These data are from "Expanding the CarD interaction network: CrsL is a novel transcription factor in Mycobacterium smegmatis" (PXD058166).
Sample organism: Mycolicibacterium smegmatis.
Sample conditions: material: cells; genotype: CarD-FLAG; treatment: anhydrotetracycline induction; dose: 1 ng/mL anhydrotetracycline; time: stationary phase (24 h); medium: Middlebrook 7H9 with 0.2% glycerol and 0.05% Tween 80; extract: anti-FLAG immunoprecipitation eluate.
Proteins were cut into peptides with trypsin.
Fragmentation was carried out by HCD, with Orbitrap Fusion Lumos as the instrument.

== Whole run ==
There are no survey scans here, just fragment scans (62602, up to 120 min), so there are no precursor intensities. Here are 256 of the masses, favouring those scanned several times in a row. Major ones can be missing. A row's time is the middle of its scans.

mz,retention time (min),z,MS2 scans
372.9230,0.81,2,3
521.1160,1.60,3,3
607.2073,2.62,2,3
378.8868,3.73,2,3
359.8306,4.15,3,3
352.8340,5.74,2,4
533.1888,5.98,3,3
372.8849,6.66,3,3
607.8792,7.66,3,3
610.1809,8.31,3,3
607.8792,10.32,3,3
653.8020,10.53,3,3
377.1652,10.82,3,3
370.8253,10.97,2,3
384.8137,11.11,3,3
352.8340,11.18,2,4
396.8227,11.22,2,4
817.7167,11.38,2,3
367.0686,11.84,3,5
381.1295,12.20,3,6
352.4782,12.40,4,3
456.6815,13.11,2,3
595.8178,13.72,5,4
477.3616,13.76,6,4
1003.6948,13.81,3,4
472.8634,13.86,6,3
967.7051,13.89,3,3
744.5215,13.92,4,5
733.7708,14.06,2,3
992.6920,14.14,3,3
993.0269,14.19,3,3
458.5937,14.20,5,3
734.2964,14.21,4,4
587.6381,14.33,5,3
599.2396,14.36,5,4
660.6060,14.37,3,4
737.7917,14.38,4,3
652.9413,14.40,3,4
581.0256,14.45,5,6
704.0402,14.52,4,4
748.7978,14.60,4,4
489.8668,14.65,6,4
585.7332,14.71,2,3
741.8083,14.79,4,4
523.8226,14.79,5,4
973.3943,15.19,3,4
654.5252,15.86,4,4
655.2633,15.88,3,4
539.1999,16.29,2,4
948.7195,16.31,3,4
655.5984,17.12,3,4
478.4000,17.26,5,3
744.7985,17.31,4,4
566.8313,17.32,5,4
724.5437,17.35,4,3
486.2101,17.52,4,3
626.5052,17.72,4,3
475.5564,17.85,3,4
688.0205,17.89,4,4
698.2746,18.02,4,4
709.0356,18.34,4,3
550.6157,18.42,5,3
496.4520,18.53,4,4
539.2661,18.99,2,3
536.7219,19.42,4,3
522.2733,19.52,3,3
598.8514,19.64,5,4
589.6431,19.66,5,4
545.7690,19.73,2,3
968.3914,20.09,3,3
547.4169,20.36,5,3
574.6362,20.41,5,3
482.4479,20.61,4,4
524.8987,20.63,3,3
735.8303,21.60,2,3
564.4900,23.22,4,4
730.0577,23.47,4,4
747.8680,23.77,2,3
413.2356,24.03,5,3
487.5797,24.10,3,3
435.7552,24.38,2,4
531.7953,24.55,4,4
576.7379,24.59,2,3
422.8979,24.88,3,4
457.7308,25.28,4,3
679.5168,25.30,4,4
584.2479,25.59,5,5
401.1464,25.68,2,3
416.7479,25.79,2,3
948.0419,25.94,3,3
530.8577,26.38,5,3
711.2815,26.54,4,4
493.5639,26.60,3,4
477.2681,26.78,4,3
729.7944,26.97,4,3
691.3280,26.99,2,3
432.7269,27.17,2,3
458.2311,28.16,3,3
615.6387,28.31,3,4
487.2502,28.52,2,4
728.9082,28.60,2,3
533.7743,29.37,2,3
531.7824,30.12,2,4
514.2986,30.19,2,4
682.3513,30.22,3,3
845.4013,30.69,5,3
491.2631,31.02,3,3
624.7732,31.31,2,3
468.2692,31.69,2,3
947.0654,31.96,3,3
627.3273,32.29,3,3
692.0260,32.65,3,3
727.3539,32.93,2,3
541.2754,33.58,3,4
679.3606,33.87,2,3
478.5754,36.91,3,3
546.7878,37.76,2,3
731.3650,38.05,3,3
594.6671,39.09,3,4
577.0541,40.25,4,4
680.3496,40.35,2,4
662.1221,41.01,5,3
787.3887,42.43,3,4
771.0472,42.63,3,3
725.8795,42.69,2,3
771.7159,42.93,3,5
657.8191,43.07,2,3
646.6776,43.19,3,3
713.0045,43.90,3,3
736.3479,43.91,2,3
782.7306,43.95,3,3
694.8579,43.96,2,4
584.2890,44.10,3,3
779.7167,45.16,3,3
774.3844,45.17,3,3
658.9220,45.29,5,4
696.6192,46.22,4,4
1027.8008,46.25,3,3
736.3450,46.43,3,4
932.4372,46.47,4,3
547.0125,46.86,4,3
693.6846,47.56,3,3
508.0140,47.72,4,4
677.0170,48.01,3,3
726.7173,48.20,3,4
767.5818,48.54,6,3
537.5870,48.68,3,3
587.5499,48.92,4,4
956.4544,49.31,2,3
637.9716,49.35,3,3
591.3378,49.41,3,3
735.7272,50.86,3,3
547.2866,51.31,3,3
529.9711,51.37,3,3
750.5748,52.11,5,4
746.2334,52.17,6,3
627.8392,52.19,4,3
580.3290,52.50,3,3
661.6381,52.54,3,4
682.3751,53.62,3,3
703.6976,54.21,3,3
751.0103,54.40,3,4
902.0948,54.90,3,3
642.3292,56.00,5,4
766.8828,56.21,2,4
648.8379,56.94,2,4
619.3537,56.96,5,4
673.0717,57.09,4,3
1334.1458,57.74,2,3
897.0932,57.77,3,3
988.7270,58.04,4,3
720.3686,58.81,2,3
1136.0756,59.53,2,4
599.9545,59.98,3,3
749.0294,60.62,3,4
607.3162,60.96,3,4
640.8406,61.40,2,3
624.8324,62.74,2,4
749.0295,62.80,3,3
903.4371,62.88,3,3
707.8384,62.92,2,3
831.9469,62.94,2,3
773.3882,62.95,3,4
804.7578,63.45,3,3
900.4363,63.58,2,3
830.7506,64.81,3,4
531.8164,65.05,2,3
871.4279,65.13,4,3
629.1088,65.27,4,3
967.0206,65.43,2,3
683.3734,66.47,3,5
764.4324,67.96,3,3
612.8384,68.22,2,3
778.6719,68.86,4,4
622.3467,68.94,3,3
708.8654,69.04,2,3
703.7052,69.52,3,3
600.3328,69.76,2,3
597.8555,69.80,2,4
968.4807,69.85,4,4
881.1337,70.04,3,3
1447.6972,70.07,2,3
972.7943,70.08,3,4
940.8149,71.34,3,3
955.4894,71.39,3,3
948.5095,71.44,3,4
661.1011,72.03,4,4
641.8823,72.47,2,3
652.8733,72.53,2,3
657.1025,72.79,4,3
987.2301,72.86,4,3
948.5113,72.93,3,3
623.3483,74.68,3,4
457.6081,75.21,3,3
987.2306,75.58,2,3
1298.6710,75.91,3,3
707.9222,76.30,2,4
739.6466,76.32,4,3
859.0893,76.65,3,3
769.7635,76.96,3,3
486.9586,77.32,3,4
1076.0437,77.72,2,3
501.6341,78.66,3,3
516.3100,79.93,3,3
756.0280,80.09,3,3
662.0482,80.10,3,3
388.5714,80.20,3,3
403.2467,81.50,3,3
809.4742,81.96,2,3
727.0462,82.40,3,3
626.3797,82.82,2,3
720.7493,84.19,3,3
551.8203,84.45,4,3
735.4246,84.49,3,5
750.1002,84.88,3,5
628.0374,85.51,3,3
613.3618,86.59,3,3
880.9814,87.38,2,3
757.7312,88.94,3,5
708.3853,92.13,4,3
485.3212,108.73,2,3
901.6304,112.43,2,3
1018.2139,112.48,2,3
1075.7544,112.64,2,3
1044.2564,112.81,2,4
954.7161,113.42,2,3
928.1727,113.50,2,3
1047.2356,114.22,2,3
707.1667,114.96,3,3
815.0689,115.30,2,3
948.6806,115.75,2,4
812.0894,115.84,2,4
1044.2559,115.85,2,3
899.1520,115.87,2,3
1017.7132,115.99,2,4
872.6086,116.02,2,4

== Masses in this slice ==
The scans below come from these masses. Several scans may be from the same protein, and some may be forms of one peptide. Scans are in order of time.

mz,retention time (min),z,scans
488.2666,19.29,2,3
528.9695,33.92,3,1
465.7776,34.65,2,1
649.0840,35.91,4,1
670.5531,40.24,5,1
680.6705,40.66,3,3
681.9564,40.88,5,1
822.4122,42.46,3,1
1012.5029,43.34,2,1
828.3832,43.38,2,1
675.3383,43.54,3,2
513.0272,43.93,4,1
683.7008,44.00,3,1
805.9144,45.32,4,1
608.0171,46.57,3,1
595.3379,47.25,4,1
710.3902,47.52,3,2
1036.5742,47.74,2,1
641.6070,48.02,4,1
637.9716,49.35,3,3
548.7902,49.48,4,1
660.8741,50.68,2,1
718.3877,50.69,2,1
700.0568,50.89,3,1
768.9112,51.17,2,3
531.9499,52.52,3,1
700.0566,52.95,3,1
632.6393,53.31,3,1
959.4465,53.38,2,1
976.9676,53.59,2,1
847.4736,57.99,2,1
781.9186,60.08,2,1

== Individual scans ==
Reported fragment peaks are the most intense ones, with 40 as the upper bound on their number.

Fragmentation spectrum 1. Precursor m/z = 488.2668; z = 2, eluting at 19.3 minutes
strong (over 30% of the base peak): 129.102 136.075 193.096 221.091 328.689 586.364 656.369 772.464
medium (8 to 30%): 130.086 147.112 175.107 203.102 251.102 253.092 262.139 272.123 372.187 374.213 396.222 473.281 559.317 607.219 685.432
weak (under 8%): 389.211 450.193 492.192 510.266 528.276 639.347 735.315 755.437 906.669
Possible peptides: {"GYVPAVQNK": 0.99}
Assignments: 147.112: y1 +K, 389.211: y3 +QN, 559.317: y5 +AV, 656.369: y6 +P, 328.689: y6^2+, 755.437: y7 +V, 221.091: b2 +GY, 129.102: y1-18, 130.086: y1-17, 372.187: y3-17, 639.347: y6-17, 193.096: a2, 396.222: internal PAVQ, 510.266: internal PAVQN, 136.075: Y immonium

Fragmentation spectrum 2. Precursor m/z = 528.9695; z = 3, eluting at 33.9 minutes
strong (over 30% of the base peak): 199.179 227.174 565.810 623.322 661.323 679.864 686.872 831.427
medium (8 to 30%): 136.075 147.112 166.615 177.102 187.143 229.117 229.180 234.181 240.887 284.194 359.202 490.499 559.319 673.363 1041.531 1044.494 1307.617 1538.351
Possible peptides: {"LIIDVETKNSISPR": 0.90}
Assignments: 359.202: y3 +SPR, 559.319: y5 +SI, 673.363: y6 +N, 565.810: y10^2+, 623.322: y11^2+ +D, 679.864: y12^2+ +I, 227.174: b2 +LI, 199.179: a2, 229.117: internal ID

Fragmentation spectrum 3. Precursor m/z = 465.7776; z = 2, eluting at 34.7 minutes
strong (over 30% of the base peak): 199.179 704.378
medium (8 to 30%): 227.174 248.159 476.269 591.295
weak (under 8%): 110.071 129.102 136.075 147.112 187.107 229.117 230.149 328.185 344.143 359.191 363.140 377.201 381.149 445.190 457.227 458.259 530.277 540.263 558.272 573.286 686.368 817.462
Possible peptides: {"LIIDVETK": 0.99}
Assignments: 147.112: y1 +K, 248.159: y2 +T, 377.201: y3 +E, 476.269: y4 +V, 591.295: y5 +D, 704.378: y6 +I, 817.462: y7 +I, 227.174: b2 +LI, 129.102: y1-18, 230.149: y2-18, 359.191: y3-18, 458.259: y4-18, 573.286: y5-18, 686.368: y6-18, 199.179: a2, 229.117: internal ID, 328.185: internal IDV, 344.143: internal DVE, 445.190: internal DVET, 457.227: internal IDVE

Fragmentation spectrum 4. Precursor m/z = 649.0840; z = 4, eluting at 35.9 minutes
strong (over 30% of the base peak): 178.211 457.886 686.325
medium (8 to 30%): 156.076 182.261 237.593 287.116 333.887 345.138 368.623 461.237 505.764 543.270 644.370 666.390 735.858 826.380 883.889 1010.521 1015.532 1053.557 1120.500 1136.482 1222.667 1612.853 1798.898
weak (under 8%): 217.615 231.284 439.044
Possible peptides: {"KQGPGVVTAGDIVPPAGVTVHNPDMH": 0.60}
Assignments: 156.076: y1 +H, 287.116: y2 +M, 686.325: y13^2+, 457.886: y13^3+, 735.858: y14^2+ +V, 666.390: b7, 1010.521: b11, 505.764: b11^2+, 1222.667: b13 +IV, 345.138: internal TAGD

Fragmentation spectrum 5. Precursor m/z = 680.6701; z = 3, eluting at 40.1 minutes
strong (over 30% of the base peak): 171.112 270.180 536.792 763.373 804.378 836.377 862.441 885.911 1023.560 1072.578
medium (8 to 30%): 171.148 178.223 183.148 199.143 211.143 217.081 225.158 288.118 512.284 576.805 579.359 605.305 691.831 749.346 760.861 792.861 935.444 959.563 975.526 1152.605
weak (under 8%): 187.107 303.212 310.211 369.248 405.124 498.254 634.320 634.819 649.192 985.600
Possible peptides: {"GLVVSSDDDEPVTM[Oxidation]YLRK": 0.99}
Assignments: 303.212: y2 +RK, 579.359: y4 +YL, 1023.560: y8, 512.284: y8^2+, 1152.605: y9 +E, 576.805: y9^2+, 634.320: y10^2+ +D, 691.831: y11^2+ +D, 749.346: y12^2+ +D, 792.861: y13^2+ +S, 836.377: y14^2+ +S, 885.911: y15^2+ +V, 935.444: y16^2+ +V, 171.112: b2 +GL, 270.180: b3 +V, 369.248: b4 +V, 959.563: y8-64, 760.861: y13-64^2+, 804.378: y14-64^2+, 171.148: internal VV-28, 187.107: internal VS, 199.143: internal VV, 405.124: internal SSDD, 634.819: y10^2+ isotope
Probable co-eluting peptide: SEAPLVGTGMELR (2+), giving 217.081: b2, 288.118: b3, 498.254: b5, 605.305: y5, 763.373: y7, 862.441: y8, 975.526: y9, 1072.578: y10

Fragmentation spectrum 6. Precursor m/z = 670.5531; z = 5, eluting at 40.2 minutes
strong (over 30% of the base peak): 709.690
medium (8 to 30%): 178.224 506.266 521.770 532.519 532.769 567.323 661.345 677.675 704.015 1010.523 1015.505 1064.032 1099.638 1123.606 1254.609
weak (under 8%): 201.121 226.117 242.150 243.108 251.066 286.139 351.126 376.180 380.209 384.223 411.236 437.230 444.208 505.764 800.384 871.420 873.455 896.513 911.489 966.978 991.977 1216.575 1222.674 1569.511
Possible peptides: {"KQGPGVVTAGDIVPPAGVTVHNPDMHIATLNDK": 0.90}
Assignments: 376.180: y3 +NDK, 661.345: y6 +ATL, 911.489: y8 +HI, 521.770: y9^2+ +M, 1254.609: y11 +PD, 966.978: y18^2+, 1015.505: y19^2+ +P, 1064.032: y20^2+ +P, 709.690: y20^3+, 411.236: b4, 567.323: b6 +GV, 384.223: b8^2+ +VT, 1010.523: b11 +AGD, 505.764: b11^2+, 1123.606: b12 +I, 1222.674: b13 +V, 226.117: b5-17^2+, 201.121: internal VT, 286.139: internal GDI, 444.208: internal TLND, 506.266: b11^2+ isotope

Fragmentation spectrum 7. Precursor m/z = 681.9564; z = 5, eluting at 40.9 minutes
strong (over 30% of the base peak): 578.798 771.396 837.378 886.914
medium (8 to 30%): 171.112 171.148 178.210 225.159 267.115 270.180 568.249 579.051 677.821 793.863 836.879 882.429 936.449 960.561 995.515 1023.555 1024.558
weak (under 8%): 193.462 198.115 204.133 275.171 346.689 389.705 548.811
Possible peptides: {"QGPGVVTAGDIVPPAGVTVHNPDMHIATLNDKGK": 0.60}
Assignments: 204.133: y2 +GK, 548.811: y10^2+, 771.396: y22^3+, 882.429: b10, 995.515: b11 +I

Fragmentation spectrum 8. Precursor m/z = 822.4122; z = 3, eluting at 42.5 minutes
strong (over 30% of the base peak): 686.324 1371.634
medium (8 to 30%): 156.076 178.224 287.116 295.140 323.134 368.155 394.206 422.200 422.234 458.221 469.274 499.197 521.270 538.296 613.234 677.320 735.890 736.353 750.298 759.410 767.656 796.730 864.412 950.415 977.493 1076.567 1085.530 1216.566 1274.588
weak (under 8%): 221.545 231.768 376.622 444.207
Possible peptides: {"QGPGVVTAGDIVPPAGVTVHNPDMH": 0.90}
Assignments: 156.076: y1 +H, 287.116: y2 +M, 499.197: y4 +PD, 613.234: y5 +N, 750.298: y6 +H, 950.415: y8 +TV, 1274.588: y12, 1371.634: y13 +P, 686.324: y13^2+, 538.296: b6, 677.320: y13-18^2+, 323.134: b4-17, 422.200: b5-17, 521.270: b6-17, 864.412: b10-18, 977.493: b11-18, 1076.567: b12-18, 422.234: internal PPAGV

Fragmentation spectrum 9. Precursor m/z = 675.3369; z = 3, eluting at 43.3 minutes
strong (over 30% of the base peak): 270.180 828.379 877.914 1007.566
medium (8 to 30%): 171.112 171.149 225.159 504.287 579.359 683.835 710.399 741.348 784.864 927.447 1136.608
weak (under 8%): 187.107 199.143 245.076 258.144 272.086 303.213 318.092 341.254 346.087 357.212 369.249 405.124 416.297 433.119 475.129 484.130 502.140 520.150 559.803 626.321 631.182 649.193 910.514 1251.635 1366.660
Relative to scan 5, this peptide measures about 16.00 Da lighter. Shared peaks include that scan's b2, b3, b4, y2 and y4. Moved by the same mass, divided by the ion's charge: that scan's y8 to 1007.566, y8^2+ to 504.287, y9 to 1136.608, y10^2+ to 626.321, y11^2+ to 683.835.
Possible peptides: {"GLVVSSDDDEPVTMYLRK": 0.99}
Assignments: 303.213: y2 +RK, 416.297: y3 +L, 579.359: y4 +Y, 710.399: y5 +M, 910.514: y7 +VT, 1007.566: y8 +P, 504.287: y8^2+, 1136.608: y9 +E, 1251.635: y10 +D, 626.321: y10^2+, 1366.660: y11 +D, 683.835: y11^2+, 741.348: y12^2+ +D, 784.864: y13^2+ +S, 828.379: y14^2+ +S, 877.914: y15^2+ +V, 927.447: y16^2+ +V, 171.112: b2 +GL, 270.180: b3 +V, 369.249: b4 +V, 559.803: y9-18^2+, 341.254: a4, 171.149: internal VV-28, 187.107: internal VS, 199.143: internal VV, 245.076: internal DE, 318.092: internal SDD, 346.087: internal DDD, 405.124: internal SSDD, 433.119: internal SDDD, 475.129: internal DDDE

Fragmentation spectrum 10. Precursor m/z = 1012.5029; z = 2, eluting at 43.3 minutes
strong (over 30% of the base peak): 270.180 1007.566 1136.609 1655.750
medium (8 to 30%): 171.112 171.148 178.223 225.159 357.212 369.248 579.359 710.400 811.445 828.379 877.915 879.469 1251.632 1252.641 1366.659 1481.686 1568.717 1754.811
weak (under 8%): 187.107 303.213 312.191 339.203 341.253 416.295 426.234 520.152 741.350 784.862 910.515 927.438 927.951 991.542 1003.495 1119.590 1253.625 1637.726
Same neutral mass as scan 9, in a different charge state and at about the same time. Recurring here: that scan's y9, y10, y11, y12^2+, y13^2+, y14^2+, y15^2+ and y16^2+.
Possible peptides: {"GLVVSSDDDEPVTMYLRK": 0.99}
Assignments: 303.213: y2 +RK, 416.295: y3 +L, 579.359: y4 +Y, 710.400: y5 +M, 811.445: y6 +T, 910.515: y7 +V, 1007.566: y8 +P, 1136.609: y9 +E, 1251.632: y10 +D, 1366.659: y11 +D, 1481.686: y12 +D, 741.350: y12^2+, 1568.717: y13 +S, 784.862: y13^2+, 1655.750: y14 +S, 828.379: y14^2+, 1754.811: y15 +V, 877.915: y15^2+, 927.438: y16^2+ +V, 171.112: b2 +GL, 270.180: b3 +V, 369.248: b4 +V, 1119.590: y9-17, 1637.726: y14-18, 341.253: a4, 1003.495: precursor-18^2+, 187.107: internal VS, 1252.641: y10 isotope

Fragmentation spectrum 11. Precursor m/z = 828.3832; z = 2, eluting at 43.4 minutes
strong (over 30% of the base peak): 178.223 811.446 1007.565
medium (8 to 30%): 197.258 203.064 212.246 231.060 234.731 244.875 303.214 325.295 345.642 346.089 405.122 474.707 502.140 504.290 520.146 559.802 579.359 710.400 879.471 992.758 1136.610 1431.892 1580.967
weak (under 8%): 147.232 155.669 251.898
Relative to scan 9, this peptide measures about 368.24 Da lighter. Shared peaks include that scan's y2, y4, y5, y8, y8^2+ and y9.
Possible peptides: {"SSDDDEPVTMYLRK": 0.99}
Assignments: 303.214: y2 +RK, 579.359: y4 +YL, 710.400: y5 +M, 811.446: y6 +T, 1007.565: y8 +PV, 504.290: y8^2+, 1136.610: y9 +E, 405.122: b4, 520.146: b5 +D, 559.802: y9-18^2+, 502.140: b5-18, 203.064: internal SD, 231.060: internal DD, 346.089: internal DDD

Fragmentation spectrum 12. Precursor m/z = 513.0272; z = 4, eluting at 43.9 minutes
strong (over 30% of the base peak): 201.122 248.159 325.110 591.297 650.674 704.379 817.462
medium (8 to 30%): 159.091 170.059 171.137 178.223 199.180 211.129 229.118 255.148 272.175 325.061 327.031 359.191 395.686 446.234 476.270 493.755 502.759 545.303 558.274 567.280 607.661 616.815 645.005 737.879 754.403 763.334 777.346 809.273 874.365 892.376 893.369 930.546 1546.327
Relative to scan 3, the neutral mass is about 1118.54 Da heavier. Recurring here: scan 3's y2, y4, y5, y6 and y7.
Possible peptides: {"VEQRTDFDKLIIDVETK": 0.99}
Assignments: 248.159: y2 +TK, 476.270: y4 +VE, 591.297: y5 +D, 704.379: y6 +I, 817.462: y7 +I, 930.546: y8 +L, 607.661: y15^3+, 650.674: y16^3+ +E, 229.118: b2 +VE, 616.815: b10^2+, 359.191: y3-18, 201.122: a2

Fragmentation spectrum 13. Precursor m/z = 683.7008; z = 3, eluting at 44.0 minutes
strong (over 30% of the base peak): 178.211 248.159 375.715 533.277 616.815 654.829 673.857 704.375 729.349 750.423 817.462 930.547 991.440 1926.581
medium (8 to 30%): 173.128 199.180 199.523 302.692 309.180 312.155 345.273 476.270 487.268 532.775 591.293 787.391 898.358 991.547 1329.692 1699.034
The same neutral mass as scan 12, at another charge and at about the same time. Recurring here: scan 12's b10^2+, y2, y4, y5, y6, y7 and y8.
Possible peptides: {"VEQRTDFDKLIIDVETK": 0.99}
Assignments: 248.159: y2 +TK, 476.270: y4 +VE, 591.293: y5 +D, 704.375: y6 +I, 817.462: y7 +I, 930.547: y8 +L, 729.349: b6, 991.440: b8 +FD, 616.815: b10^2+ +KL

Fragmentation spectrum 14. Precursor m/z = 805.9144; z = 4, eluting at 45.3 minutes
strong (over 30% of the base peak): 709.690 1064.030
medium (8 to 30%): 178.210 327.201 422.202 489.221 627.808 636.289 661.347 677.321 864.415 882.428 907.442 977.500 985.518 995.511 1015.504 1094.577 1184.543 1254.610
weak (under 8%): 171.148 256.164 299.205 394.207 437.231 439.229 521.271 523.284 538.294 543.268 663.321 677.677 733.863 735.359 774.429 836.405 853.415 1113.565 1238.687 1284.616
Against scan 6, this peptide measures about 128.10 Da lighter. Shared peaks include scan 6's y6, y11, y19^2+, y20^2+ and y20^3+. Moved by the same mass: that scan's b6 to 439.229 (b5 here), b11 to 882.428 (b10 here), b12 to 995.511 (b11 here), b13 to 1094.577 (b12 here).
Possible peptides: {"QGPGVVTAGDIVPPAGVTVHNPDMHIATLNDK": 0.90}
Assignments: 661.347: y6, 774.429: y7 +I, 1254.610: y11, 627.808: y11^2+, 853.415: y15^2+, 1015.504: y19^2+, 1064.030: y20^2+ +P, 709.690: y20^3+, 1113.565: y21^2+ +V, 439.229: b5, 538.294: b6 +V, 882.428: b10, 995.511: b11 +I, 1094.577: b12 +V, 422.202: b5-17, 521.271: b6-17, 864.415: b10-18, 977.500: b11-18, 523.284: internal PPAGVT
Probable co-eluting peptide: VVGAVNYATVFPGC[Carbamidomethyl]R (2+), giving 256.164: b3, 327.201: b4, 489.221: y4, 636.289: y5, 735.359: y6, 836.405: y7, 907.442: y8, 1184.543: y10

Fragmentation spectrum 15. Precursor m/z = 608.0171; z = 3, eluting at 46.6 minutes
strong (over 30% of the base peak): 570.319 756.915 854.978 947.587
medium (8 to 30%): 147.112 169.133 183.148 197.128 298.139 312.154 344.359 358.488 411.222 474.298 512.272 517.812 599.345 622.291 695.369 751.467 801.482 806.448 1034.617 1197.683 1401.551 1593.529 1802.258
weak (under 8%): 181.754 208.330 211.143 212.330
Possible peptides: {"IPVDSIYSPVLKVTYK": 0.99}
Assignments: 147.112: y1 +K, 411.222: y3 +TY, 751.467: y6 +LKV, 947.587: y8 +PV, 474.298: y8^2+, 1034.617: y9 +S, 517.812: y9^2+, 1197.683: y10 +Y, 599.345: y10^2+, 756.915: y13^2+ +DSI, 806.448: y14^2+ +V, 854.978: y15^2+ +P, 570.319: y15^3+, 211.143: b2 +IP, 512.272: b5 +VDS, 183.148: a2, 169.133: internal PV-28, 197.128: internal PV, 312.154: internal PVD

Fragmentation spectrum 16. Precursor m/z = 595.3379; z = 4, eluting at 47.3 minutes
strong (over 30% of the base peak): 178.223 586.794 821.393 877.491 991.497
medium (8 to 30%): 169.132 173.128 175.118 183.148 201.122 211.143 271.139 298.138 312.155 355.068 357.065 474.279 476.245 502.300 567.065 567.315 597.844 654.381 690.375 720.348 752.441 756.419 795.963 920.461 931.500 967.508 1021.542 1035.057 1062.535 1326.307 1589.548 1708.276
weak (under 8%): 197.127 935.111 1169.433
Relative to scan 15, the neutral mass is about 556.29 Da heavier. The peaks in common include that scan's b2. Shifted by that mass, divided by the ion's charge: that scan's y3 to 967.508 (y8 here), y8^2+ to 752.441 (y13^2+ here), y9^2+ to 795.963 (y14^2+ here), y10^2+ to 877.491 (y15^2+ here), y13^2+ to 1035.057 (y18^2+ here).
Possible peptides: {"IPVDSIYSPVLKVTYKVEATR": 0.99}
Assignments: 175.118: y1 +R, 476.245: y4 +EAT, 967.508: y8, 597.844: y10^2+ +KV, 654.381: y11^2+ +L, 752.441: y13^2+ +PV, 795.963: y14^2+ +S, 877.491: y15^2+ +Y, 1035.057: y18^2+ +DSI, 690.375: y18^3+, 567.065: y20^4+ +PV, 211.143: b2 +IP, 183.148: a2, 312.155: internal PVD, 567.315: y20^4+ isotope
Probable co-eluting peptide: QAAVTMDWLR (2+), giving 271.139: b3, 474.279: y3, 720.348: y5, 821.393: y6, 920.461: y7, 991.497: y8, 1062.535: y9

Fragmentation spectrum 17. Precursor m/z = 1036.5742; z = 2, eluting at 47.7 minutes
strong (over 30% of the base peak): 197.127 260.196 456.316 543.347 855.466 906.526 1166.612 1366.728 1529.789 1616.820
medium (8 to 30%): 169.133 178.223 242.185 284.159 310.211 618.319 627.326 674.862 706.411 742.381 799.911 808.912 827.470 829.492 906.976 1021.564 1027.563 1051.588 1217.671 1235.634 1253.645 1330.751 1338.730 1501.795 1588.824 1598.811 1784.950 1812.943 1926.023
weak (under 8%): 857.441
Possible peptides: {"ASGAEIGRIPVDSIYSPVLK": 0.99}
Assignments: 260.196: y2 +LK, 456.316: y4 +PV, 543.347: y5 +S, 706.411: y6 +Y, 906.526: y8 +SI, 1217.671: y11 +PVD, 1330.751: y12 +I, 742.381: b8, 855.466: b9 +I, 1051.588: b11 +PV, 1166.612: b12 +D, 1253.645: b13 +S, 627.326: b13^2+, 1366.728: b14 +I, 1529.789: b15 +Y, 1616.820: b16 +S, 808.912: b16^2+, 857.441: b17^2+ +P, 1812.943: b18 +V, 906.976: b18^2+, 1926.023: b19 +L, 242.185: y2-18, 1235.634: b13-18, 618.319: b13-18^2+, 674.862: b14-18^2+, 1598.811: b16-18, 799.911: b16-18^2+, 827.470: a9, 1338.730: a14, 1501.795: a15, 1588.824: a16, 1784.950: a18, 1027.563: precursor-18^2+, 169.133: internal PV-28, 197.127: internal PV, 284.159: internal SPV, 310.211: internal IPV

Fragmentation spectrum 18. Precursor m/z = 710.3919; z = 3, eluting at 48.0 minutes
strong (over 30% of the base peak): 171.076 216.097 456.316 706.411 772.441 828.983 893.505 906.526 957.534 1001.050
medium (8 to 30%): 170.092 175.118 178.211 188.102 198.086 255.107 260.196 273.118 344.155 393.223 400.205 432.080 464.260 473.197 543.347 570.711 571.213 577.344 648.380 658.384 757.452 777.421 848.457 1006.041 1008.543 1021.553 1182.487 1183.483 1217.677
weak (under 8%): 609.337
Relative to scan 17, the neutral mass is about 57.02 Da heavier. Shared peaks include scan 17's y2, y4, y5, y6, y8 and y11.
Possible peptides: {"[Carbamidomethyl]-ASGAEIGRIPVDSIYSPVLK": 0.85}
Assignments: 260.196: y2 +LK, 456.316: y4 +PV, 543.347: y5 +S, 706.411: y6 +Y, 906.526: y8 +SI, 1021.553: y9 +D, 1217.677: y11 +PV, 609.337: y11^2+, 772.441: y14^2+ +GRI, 828.983: y15^2+ +I, 893.505: y16^2+ +E, 957.534: y18^2+ +GA, 1001.050: y19^2+ +S, 216.097: b2 +[Carbamidomethyl]-AS, 273.118: b3 +G, 344.155: b4 +A, 473.197: b5 +E, 400.205: b8^2+ +IGR, 198.086: b2-18, 255.107: b3-18, 188.102: a2

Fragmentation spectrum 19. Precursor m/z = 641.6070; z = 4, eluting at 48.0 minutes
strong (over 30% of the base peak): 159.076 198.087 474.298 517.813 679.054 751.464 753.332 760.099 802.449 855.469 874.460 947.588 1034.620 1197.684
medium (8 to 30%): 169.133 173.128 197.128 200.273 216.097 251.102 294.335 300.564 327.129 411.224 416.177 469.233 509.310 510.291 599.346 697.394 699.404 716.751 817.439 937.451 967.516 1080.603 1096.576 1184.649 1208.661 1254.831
Against scan 17, this peptide measures about 491.27 Da heavier. Shared peaks include scan 17's b9. Shifted by that mass: scan 17's y2 to 751.464 (y6 here), y4 to 947.588 (y8 here), y5 to 1034.620 (y9 here), y6 to 1197.684 (y10 here).
Possible peptides: {"ASGAEIGRIPVDSIYSPVLKVTYK": 0.99}
Assignments: 411.224: y3 +TYK, 510.291: y4 +V, 751.464: y6 +LK, 947.588: y8 +PV, 474.298: y8^2+, 1034.620: y9 +S, 517.813: y9^2+, 1197.684: y10 +Y, 599.346: y10^2+, 699.404: y12^2+ +SI, 679.054: y18^3+, 716.751: y19^3+ +I, 802.449: y22^3+ +GAE, 159.076: b2 +AS, 216.097: b3 +G, 416.177: b5 +AE, 855.469: b9, 198.087: b3-18, 169.133: internal PV-28, 197.128: internal PV, 251.102: internal YS
Probable co-eluting peptide: AHGC[Carbamidomethyl]DVLIALGGGSVIDAAK (3+), giving 753.332: b7, 817.439: y9, 874.460: y10, 937.451: b9

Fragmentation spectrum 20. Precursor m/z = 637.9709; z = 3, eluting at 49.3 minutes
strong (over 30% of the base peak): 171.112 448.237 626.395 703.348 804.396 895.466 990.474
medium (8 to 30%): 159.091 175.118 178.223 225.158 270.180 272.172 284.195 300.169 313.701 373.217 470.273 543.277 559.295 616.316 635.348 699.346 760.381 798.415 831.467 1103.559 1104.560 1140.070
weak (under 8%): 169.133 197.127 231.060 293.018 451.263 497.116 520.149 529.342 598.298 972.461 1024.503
Compared with scan 5, the neutral mass is about 128.10 Da lighter. Recurring here: scan 5's b2 and b3. Shifted by that mass, divided by the ion's charge: scan 5's y2 to 175.118 (y1 here), y4 to 451.263 (y3 here), y8 to 895.466 (y7 here), y8^2+ to 448.237 (y7^2+ here), y9 to 1024.503 (y8 here).
Possible peptides: {"GLVVSSDDDEPVTM[Oxidation]YLR": 0.99}
Assignments: 175.118: y1 +R, 451.263: y3 +YL, 598.298: y4 +M[Oxidation], 699.346: y5 +T, 798.415: y6 +V, 895.466: y7 +P, 448.237: y7^2+, 1024.503: y8 +E, 171.112: b2 +GL, 270.180: b3 +V, 635.348: y5-64, 831.467: y7-64

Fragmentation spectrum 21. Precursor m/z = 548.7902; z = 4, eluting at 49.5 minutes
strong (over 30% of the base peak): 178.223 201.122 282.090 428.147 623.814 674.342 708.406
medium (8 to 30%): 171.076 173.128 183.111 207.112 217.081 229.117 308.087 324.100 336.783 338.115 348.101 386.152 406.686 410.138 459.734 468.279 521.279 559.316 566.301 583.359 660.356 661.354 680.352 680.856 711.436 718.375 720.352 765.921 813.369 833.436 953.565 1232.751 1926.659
Possible peptides: {"TDFDKLIIDVETKN[Deamidated]SISPR": 0.90}
Assignments: 559.316: y5, 674.342: y6 +N[Deamidated], 566.301: y10^2+, 623.814: y11^2+ +D, 680.352: y12^2+ +I, 217.081: b2 +TD, 720.352: b6, 833.436: b7 +I, 680.856: y12^2+ isotope

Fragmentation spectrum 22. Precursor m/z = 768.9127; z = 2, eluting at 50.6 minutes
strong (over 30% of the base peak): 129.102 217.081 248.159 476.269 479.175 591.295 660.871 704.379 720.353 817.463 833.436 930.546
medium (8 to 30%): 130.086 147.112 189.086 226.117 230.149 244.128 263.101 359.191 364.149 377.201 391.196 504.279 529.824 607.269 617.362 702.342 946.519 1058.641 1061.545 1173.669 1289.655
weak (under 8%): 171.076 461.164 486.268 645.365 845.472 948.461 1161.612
Compared with scan 12, the neutral mass is about 512.27 Da lighter. Shared peaks include that scan's y2, y4, y5, y6, y7 and y8.
Possible peptides: {"TDFDKLIIDVETK": 0.99}
Assignments: 147.112: y1 +K, 248.159: y2 +T, 377.201: y3 +E, 476.269: y4 +V, 591.295: y5 +D, 704.379: y6 +I, 817.463: y7 +I, 930.546: y8 +L, 1058.641: y9 +K, 529.824: y9^2+, 1173.669: y10 +D, 660.871: y11^2+ +F, 217.081: b2 +TD, 364.149: b3 +F, 479.175: b4 +D, 607.269: b5 +K, 720.353: b6 +L, 833.436: b7 +I, 946.519: b8 +I, 1061.545: b9 +D, 1289.655: b11 +VE, 129.102: y1-18, 130.086: y1-17, 230.149: y2-18, 359.191: y3-18, 461.164: b4-18, 702.342: b6-18, 189.086: a2, 244.128: internal DK, 263.101: internal DF, 391.196: internal FDK, 504.279: internal FDKL

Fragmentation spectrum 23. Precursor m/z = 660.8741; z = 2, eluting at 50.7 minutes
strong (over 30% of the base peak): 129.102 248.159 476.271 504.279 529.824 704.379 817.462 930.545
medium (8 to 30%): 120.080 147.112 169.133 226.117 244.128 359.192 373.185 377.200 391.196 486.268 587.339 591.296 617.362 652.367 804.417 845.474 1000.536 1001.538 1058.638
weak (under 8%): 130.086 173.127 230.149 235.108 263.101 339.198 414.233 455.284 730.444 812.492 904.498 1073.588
Against scan 22, the neutral mass is about 216.08 Da lighter. Recurring here: that scan's y3, y4, y5, y6, y7, y8, y9 and y9^2+. Moved by the same mass: scan 22's b4 to 263.101 (b2 here), b5 to 391.196 (b3 here), b6 to 504.279 (b4 here), b7 to 617.362 (b5 here), b8 to 730.444 (b6 here).
Possible peptides: {"FDKLIIDVETK": 0.99}
Assignments: 147.112: y1 +K, 248.159: y2 +T, 377.200: y3 +E, 476.271: y4 +V, 591.296: y5 +D, 704.379: y6 +I, 817.462: y7 +I, 930.545: y8 +L, 1058.638: y9 +K, 529.824: y9^2+, 587.339: y10^2+ +D, 263.101: b2 +FD, 391.196: b3 +K, 504.279: b4 +L, 617.362: b5 +I, 730.444: b6 +I, 845.474: b7 +D, 1073.588: b9 +VE, 129.102: y1-18, 130.086: y1-17, 230.149: y2-18, 359.192: y3-18, 373.185: b3-18, 486.268: b4-18, 414.233: b7-18^2+, 235.108: a2, 244.128: internal DK, 455.284: internal LIID, 120.080: F immonium

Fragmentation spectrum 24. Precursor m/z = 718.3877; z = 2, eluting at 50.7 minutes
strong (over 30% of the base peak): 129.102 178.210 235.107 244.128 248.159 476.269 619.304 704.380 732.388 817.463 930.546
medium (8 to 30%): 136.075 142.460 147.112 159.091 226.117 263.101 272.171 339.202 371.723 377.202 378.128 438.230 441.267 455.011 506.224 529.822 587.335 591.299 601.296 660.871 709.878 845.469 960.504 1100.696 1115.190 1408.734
Relative to scan 22, this peptide measures about 101.05 Da lighter. Shared peaks include that scan's y3, y4, y5, y6, y7, y8, y9^2+ and y11^2+. Shifted by that mass: that scan's b3 to 263.101 (b2 here), b4 to 378.128 (b3 here), b5 to 506.224 (b4 here), b6 to 619.304 (b5 here), b7 to 732.388 (b6 here).
Possible peptides: {"DFDKLIIDVETK": 0.99}
Assignments: 147.112: y1 +K, 248.159: y2 +T, 377.202: y3 +E, 476.269: y4 +V, 591.299: y5 +D, 704.380: y6 +I, 817.463: y7 +I, 930.546: y8 +L, 529.822: y9^2+ +K, 587.335: y10^2+ +D, 660.871: y11^2+ +F, 263.101: b2 +DF, 378.128: b3 +D, 506.224: b4 +K, 619.304: b5 +L, 732.388: b6 +I, 845.469: b7 +I, 960.504: b8 +D, 129.102: y1-18, 601.296: b5-18, 235.107: a2, 244.128: internal DK, 441.267: internal IIDV

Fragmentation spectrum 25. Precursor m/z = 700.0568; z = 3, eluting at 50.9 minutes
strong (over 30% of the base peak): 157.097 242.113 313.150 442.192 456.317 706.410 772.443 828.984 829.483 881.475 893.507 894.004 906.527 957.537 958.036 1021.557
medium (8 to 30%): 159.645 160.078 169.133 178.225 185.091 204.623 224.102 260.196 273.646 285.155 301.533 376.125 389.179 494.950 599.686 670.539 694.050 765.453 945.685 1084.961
Relative to scan 17, this peptide measures about 26.01 Da heavier. Recurring here: scan 17's y2, y4, y6 and y8. Shifted by that mass: that scan's b9 to 881.475.
Possible peptides: {"[Delta:H(2)C(2)]-ASGAEIGRIPVDSIYSPVLK": 0.85}
Assignments: 260.196: y2 +LK, 456.317: y4 +PV, 706.410: y6 +YS, 906.527: y8 +SI, 1021.557: y9 +D, 772.443: y14^2+, 828.984: y15^2+ +I, 893.507: y16^2+ +E, 957.537: y18^2+ +GA, 185.091: b2 +[Delta:H(2)C(2)]-AS, 242.113: b3 +G, 313.150: b4 +A, 442.192: b5 +E, 881.475: b9, 224.102: b3-18, 157.097: a2, 285.155: a4, 694.050: precursor-18^3+, 829.483: y15^2+ isotope, 894.004: y16^2+ isotope, 958.036: y18^2+ isotope

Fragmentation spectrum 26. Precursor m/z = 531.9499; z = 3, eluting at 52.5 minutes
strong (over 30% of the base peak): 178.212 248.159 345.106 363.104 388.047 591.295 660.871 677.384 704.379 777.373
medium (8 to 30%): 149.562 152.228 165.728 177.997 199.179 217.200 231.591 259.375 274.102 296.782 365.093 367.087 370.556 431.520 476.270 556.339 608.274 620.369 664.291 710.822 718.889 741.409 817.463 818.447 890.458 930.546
Compared with scan 22, the neutral mass is about 57.02 Da heavier. The peaks in common include that scan's y2, y4, y5, y6, y7, y8 and y11^2+. Moved by the same mass: scan 22's b2 to 274.102, b5 to 664.291, b6 to 777.373, b7 to 890.458.
Possible peptides: {"[Carbamidomethyl]-TDFDKLIIDVETK": 0.70}
Assignments: 248.159: y2 +TK, 476.270: y4 +VE, 591.295: y5 +D, 704.379: y6 +I, 817.463: y7 +I, 930.546: y8 +L, 660.871: y11^2+ +FDK, 274.102: b2 +[Carbamidomethyl]-TD, 664.291: b5 +FDK, 777.373: b6 +L, 890.458: b7 +I

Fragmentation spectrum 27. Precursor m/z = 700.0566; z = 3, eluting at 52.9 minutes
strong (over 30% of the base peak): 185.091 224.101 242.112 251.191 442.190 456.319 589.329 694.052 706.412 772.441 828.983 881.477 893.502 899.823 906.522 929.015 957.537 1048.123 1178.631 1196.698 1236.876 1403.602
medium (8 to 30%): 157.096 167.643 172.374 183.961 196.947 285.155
Possible peptides: {"[Delta:H(2)C(2)]-ASGAEIGRIPVDSIYSPVLK": 0.35}
Assignments: 456.319: y4, 706.412: y6 +YS, 906.522: y8 +SI, 772.441: y14^2+, 828.983: y15^2+ +I, 893.502: y16^2+ +E, 929.015: y17^2+ +A, 957.537: y18^2+ +G, 185.091: b2 +[Delta:H(2)C(2)]-AS, 242.112: b3 +G, 442.190: b5 +AE, 881.477: b9, 224.101: b3-18, 157.096: a2, 694.052: precursor-18^3+

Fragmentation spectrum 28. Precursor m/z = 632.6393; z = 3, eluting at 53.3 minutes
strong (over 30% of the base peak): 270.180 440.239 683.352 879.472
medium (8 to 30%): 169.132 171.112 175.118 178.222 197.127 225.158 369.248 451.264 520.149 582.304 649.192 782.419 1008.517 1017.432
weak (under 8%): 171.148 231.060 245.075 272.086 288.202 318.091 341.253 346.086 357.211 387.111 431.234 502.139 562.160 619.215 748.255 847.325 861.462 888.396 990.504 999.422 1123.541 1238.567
Relative to scan 20, the neutral mass is about 15.99 Da lighter. Recurring here: scan 20's b2, b3, y1 and y3. Shifted by that mass, divided by the ion's charge: scan 20's y4 to 582.304, y5 to 683.352, y6 to 782.419, y7 to 879.472, y7^2+ to 440.239.
Possible peptides: {"GLVVSSDDDEPVTMYLR": 0.99}
Assignments: 175.118: y1 +R, 288.202: y2 +L, 451.264: y3 +Y, 582.304: y4 +M, 683.352: y5 +T, 782.419: y6 +V, 879.472: y7 +P, 440.239: y7^2+, 1008.517: y8 +E, 1123.541: y9 +D, 1238.567: y10 +D, 171.112: b2 +GL, 270.180: b3 +V, 369.248: b4 +V, 888.396: b9, 1017.432: b10 +E, 861.462: y7-18, 431.234: y7-18^2+, 990.504: y8-18, 999.422: b10-18, 341.253: a4, 169.132: internal PV-28, 197.127: internal PV, 231.060: internal DD, 245.075: internal DE, 318.091: internal SDD, 346.086: internal DDD

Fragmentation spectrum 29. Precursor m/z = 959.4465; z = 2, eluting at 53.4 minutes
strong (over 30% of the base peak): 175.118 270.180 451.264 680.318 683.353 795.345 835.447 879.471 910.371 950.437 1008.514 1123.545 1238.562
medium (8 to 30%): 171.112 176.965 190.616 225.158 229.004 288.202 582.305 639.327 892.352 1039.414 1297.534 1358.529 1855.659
Relative to scan 28, this peptide measures about 21.98 Da heavier. Shared peaks include scan 28's y2, y3, y4, y5, y7, y8, y9 and y10. Moved by the same mass: that scan's b9 to 910.371, b10 to 1039.414.
Possible peptides: {"GLVVSSDDDEPVTMYLR and a sodium ion in place of a proton (+21.982 Da), position not fixed by the fragments": 0.90}
Assignments: 175.118: y1 +R, 288.202: y2 +L, 451.264: y3 +Y, 582.305: y4 +M, 683.353: y5 +T, 879.471: y7 +PV, 1008.514: y8 +E, 1123.545: y9 +D, 1238.562: y10 +D, 171.112: b2 +GL, 270.180: b3 +V, 680.318: b7, 795.345: b8 +D, 910.371: b9 +D, 1039.414: b10 +E, 950.437: precursor-18^2+

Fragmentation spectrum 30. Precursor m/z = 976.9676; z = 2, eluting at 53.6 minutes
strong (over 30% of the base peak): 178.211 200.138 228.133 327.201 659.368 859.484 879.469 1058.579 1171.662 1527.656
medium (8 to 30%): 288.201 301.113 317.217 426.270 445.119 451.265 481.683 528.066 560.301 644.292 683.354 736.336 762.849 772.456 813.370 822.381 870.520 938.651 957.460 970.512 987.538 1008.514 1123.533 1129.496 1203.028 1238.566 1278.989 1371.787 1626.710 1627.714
Against scan 28, this peptide measures about 57.02 Da heavier. Recurring here: that scan's y2, y3, y5, y7, y8, y9 and y10. Moved by the same mass: that scan's b2 to 228.133, b3 to 327.201, b4 to 426.270.
Possible peptides: {"[Carbamidomethyl]-GLVVSSDDDEPVTMYLR": 0.75}
Assignments: 288.201: y2 +LR, 451.265: y3 +Y, 683.354: y5 +TM, 879.469: y7 +PV, 1008.514: y8 +E, 1123.533: y9 +D, 1238.566: y10 +D, 1527.656: y13 +SSD, 1626.710: y14 +V, 228.133: b2 +[Carbamidomethyl]-GL, 327.201: b3 +V, 426.270: b4 +V, 200.138: a2, 1627.714: y14 isotope

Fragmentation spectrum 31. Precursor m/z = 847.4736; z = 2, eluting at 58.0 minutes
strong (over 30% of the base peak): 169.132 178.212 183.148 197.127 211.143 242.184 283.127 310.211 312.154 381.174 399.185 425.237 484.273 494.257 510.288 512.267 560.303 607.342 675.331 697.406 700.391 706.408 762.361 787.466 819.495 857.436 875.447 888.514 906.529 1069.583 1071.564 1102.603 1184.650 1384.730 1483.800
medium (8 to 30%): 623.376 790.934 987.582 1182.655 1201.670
Relative to scan 15, this peptide measures about 128.10 Da lighter. Shared peaks include scan 15's b2 and b5. Shifted by that mass: that scan's y3 to 283.127 (y2 here), y6 to 623.376 (y5 here), y8 to 819.495 (y7 here), y9 to 906.529 (y8 here), y10 to 1069.583 (y9 here).
Possible peptides: {"IPVDSIYSPVLKVTY": 0.99}
Assignments: 283.127: y2 +TY, 510.288: y4 +KV, 623.376: y5 +L, 819.495: y7 +PV, 906.529: y8 +S, 1069.583: y9 +Y, 1182.655: y10 +I, 1384.730: y12 +DS, 1483.800: y13 +V, 790.934: y14^2+ +P, 211.143: b2 +IP, 310.211: b3 +V, 425.237: b4 +D, 512.267: b5 +S, 875.447: b8 +IYS, 1071.564: b10 +PV, 1184.650: b11 +L, 706.408: b13^2+ +KV, 888.514: y8-18, 494.257: b5-18, 607.342: b6-18, 857.436: b8-18, 697.406: b13-18^2+, 183.148: a2, 484.273: a5, 169.132: internal PV-28, 197.127: internal PV, 242.184: internal LK, 312.154: internal PVD, 399.185: internal PVDS, 675.331: internal PVDSIY

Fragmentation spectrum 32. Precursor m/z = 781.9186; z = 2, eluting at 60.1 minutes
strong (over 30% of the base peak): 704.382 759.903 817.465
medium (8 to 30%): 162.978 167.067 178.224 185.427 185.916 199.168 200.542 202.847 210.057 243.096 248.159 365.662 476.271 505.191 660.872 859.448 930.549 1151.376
Compared with scan 22, the neutral mass is about 26.01 Da heavier. The peaks in common include scan 22's y2, y4, y6, y7, y8 and y11^2+. Shifted by that mass: scan 22's b2 to 243.096, b4 to 505.191, b7 to 859.448.
Possible peptides: {"[Delta:H(2)C(2)]-TDFDKLIIDVETK": 0.85}
Assignments: 248.159: y2 +TK, 476.271: y4 +VE, 704.382: y6 +ID, 817.465: y7 +I, 930.549: y8 +L, 660.872: y11^2+ +FDK, 243.096: b2 +[Delta:H(2)C(2)]-TD, 505.191: b4 +FD, 859.448: b7 +KLI

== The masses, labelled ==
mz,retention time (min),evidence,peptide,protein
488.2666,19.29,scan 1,GYVPAVQNK,rpoA
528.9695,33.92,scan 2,LIIDVETKNSISPR,rpoA
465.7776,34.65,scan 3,LIIDVETK,rpoA
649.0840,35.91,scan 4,KQGPGVVTAGDIVPPAGVTVHNPDMH (uncertain),"rpoA, if the peptide is right"
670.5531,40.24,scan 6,KQGPGVVTAGDIVPPAGVTVHNPDMHIATLNDK,rpoA
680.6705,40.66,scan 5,GLVVSSDDDEPVTM[Oxidation]YLRK,rpoA
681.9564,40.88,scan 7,QGPGVVTAGDIVPPAGVTVHNPDMHIATLNDKGK (uncertain),"rpoA, if the peptide is right"
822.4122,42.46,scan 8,QGPGVVTAGDIVPPAGVTVHNPDMH,rpoA
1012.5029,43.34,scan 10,GLVVSSDDDEPVTMYLRK,rpoA
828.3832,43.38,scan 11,SSDDDEPVTMYLRK,rpoA
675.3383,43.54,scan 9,GLVVSSDDDEPVTMYLRK,rpoA
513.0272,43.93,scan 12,VEQRTDFDKLIIDVETK,rpoA
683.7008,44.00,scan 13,VEQRTDFDKLIIDVETK,rpoA
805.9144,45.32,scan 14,QGPGVVTAGDIVPPAGVTVHNPDMHIATLNDK,rpoA
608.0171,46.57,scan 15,IPVDSIYSPVLKVTYK,rpoA
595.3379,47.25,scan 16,IPVDSIYSPVLKVTYKVEATR,rpoA
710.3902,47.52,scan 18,[Carbamidomethyl]-ASGAEIGRIPVDSIYSPVLK,rpoA
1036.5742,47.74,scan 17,ASGAEIGRIPVDSIYSPVLK,rpoA
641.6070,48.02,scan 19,ASGAEIGRIPVDSIYSPVLKVTYK,rpoA
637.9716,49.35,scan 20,GLVVSSDDDEPVTM[Oxidation]YLR,rpoA
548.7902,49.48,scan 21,TDFDKLIIDVETKN[Deamidated]SISPR,rpoA
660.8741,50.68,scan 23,FDKLIIDVETK,rpoA
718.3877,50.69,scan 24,DFDKLIIDVETK,rpoA
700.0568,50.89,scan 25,[Delta:H(2)C(2)]-ASGAEIGRIPVDSIYSPVLK,rpoA
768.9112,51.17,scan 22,TDFDKLIIDVETK,rpoA
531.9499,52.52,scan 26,[Carbamidomethyl]-TDFDKLIIDVETK (uncertain),"rpoA, if the peptide is right"
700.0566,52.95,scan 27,[Delta:H(2)C(2)]-ASGAEIGRIPVDSIYSPVLK (only a guess),"rpoA, if the peptide is right"
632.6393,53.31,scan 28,GLVVSSDDDEPVTMYLR,rpoA
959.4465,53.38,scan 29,GLVVSSDDDEPVTMYLR with a sodium ion in place of a proton (+21.982 Da); the site is not settled,rpoA
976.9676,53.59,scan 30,[Carbamidomethyl]-GLVVSSDDDEPVTMYLR (uncertain),"rpoA, if the peptide is right"
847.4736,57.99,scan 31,IPVDSIYSPVLKVTY,rpoA
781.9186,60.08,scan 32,[Delta:H(2)C(2)]-TDFDKLIIDVETK,rpoA

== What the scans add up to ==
- Scans 1, 2, 3, 5, 6, 8, 9, 10, 11, 12, 13, 14, 15, 16, 17, 18, 19, 20, 21, 22, 23, 24, 25, 28, 29, 31 and 32: 19 peptides of DNA-directed RNA polymerase subunit alpha (rpoA, A0QSL8). These scans cover residues 82-131 and 145-205 of its 350 residues. Scans 4, 7, 26, 27 and 30 may belong here too.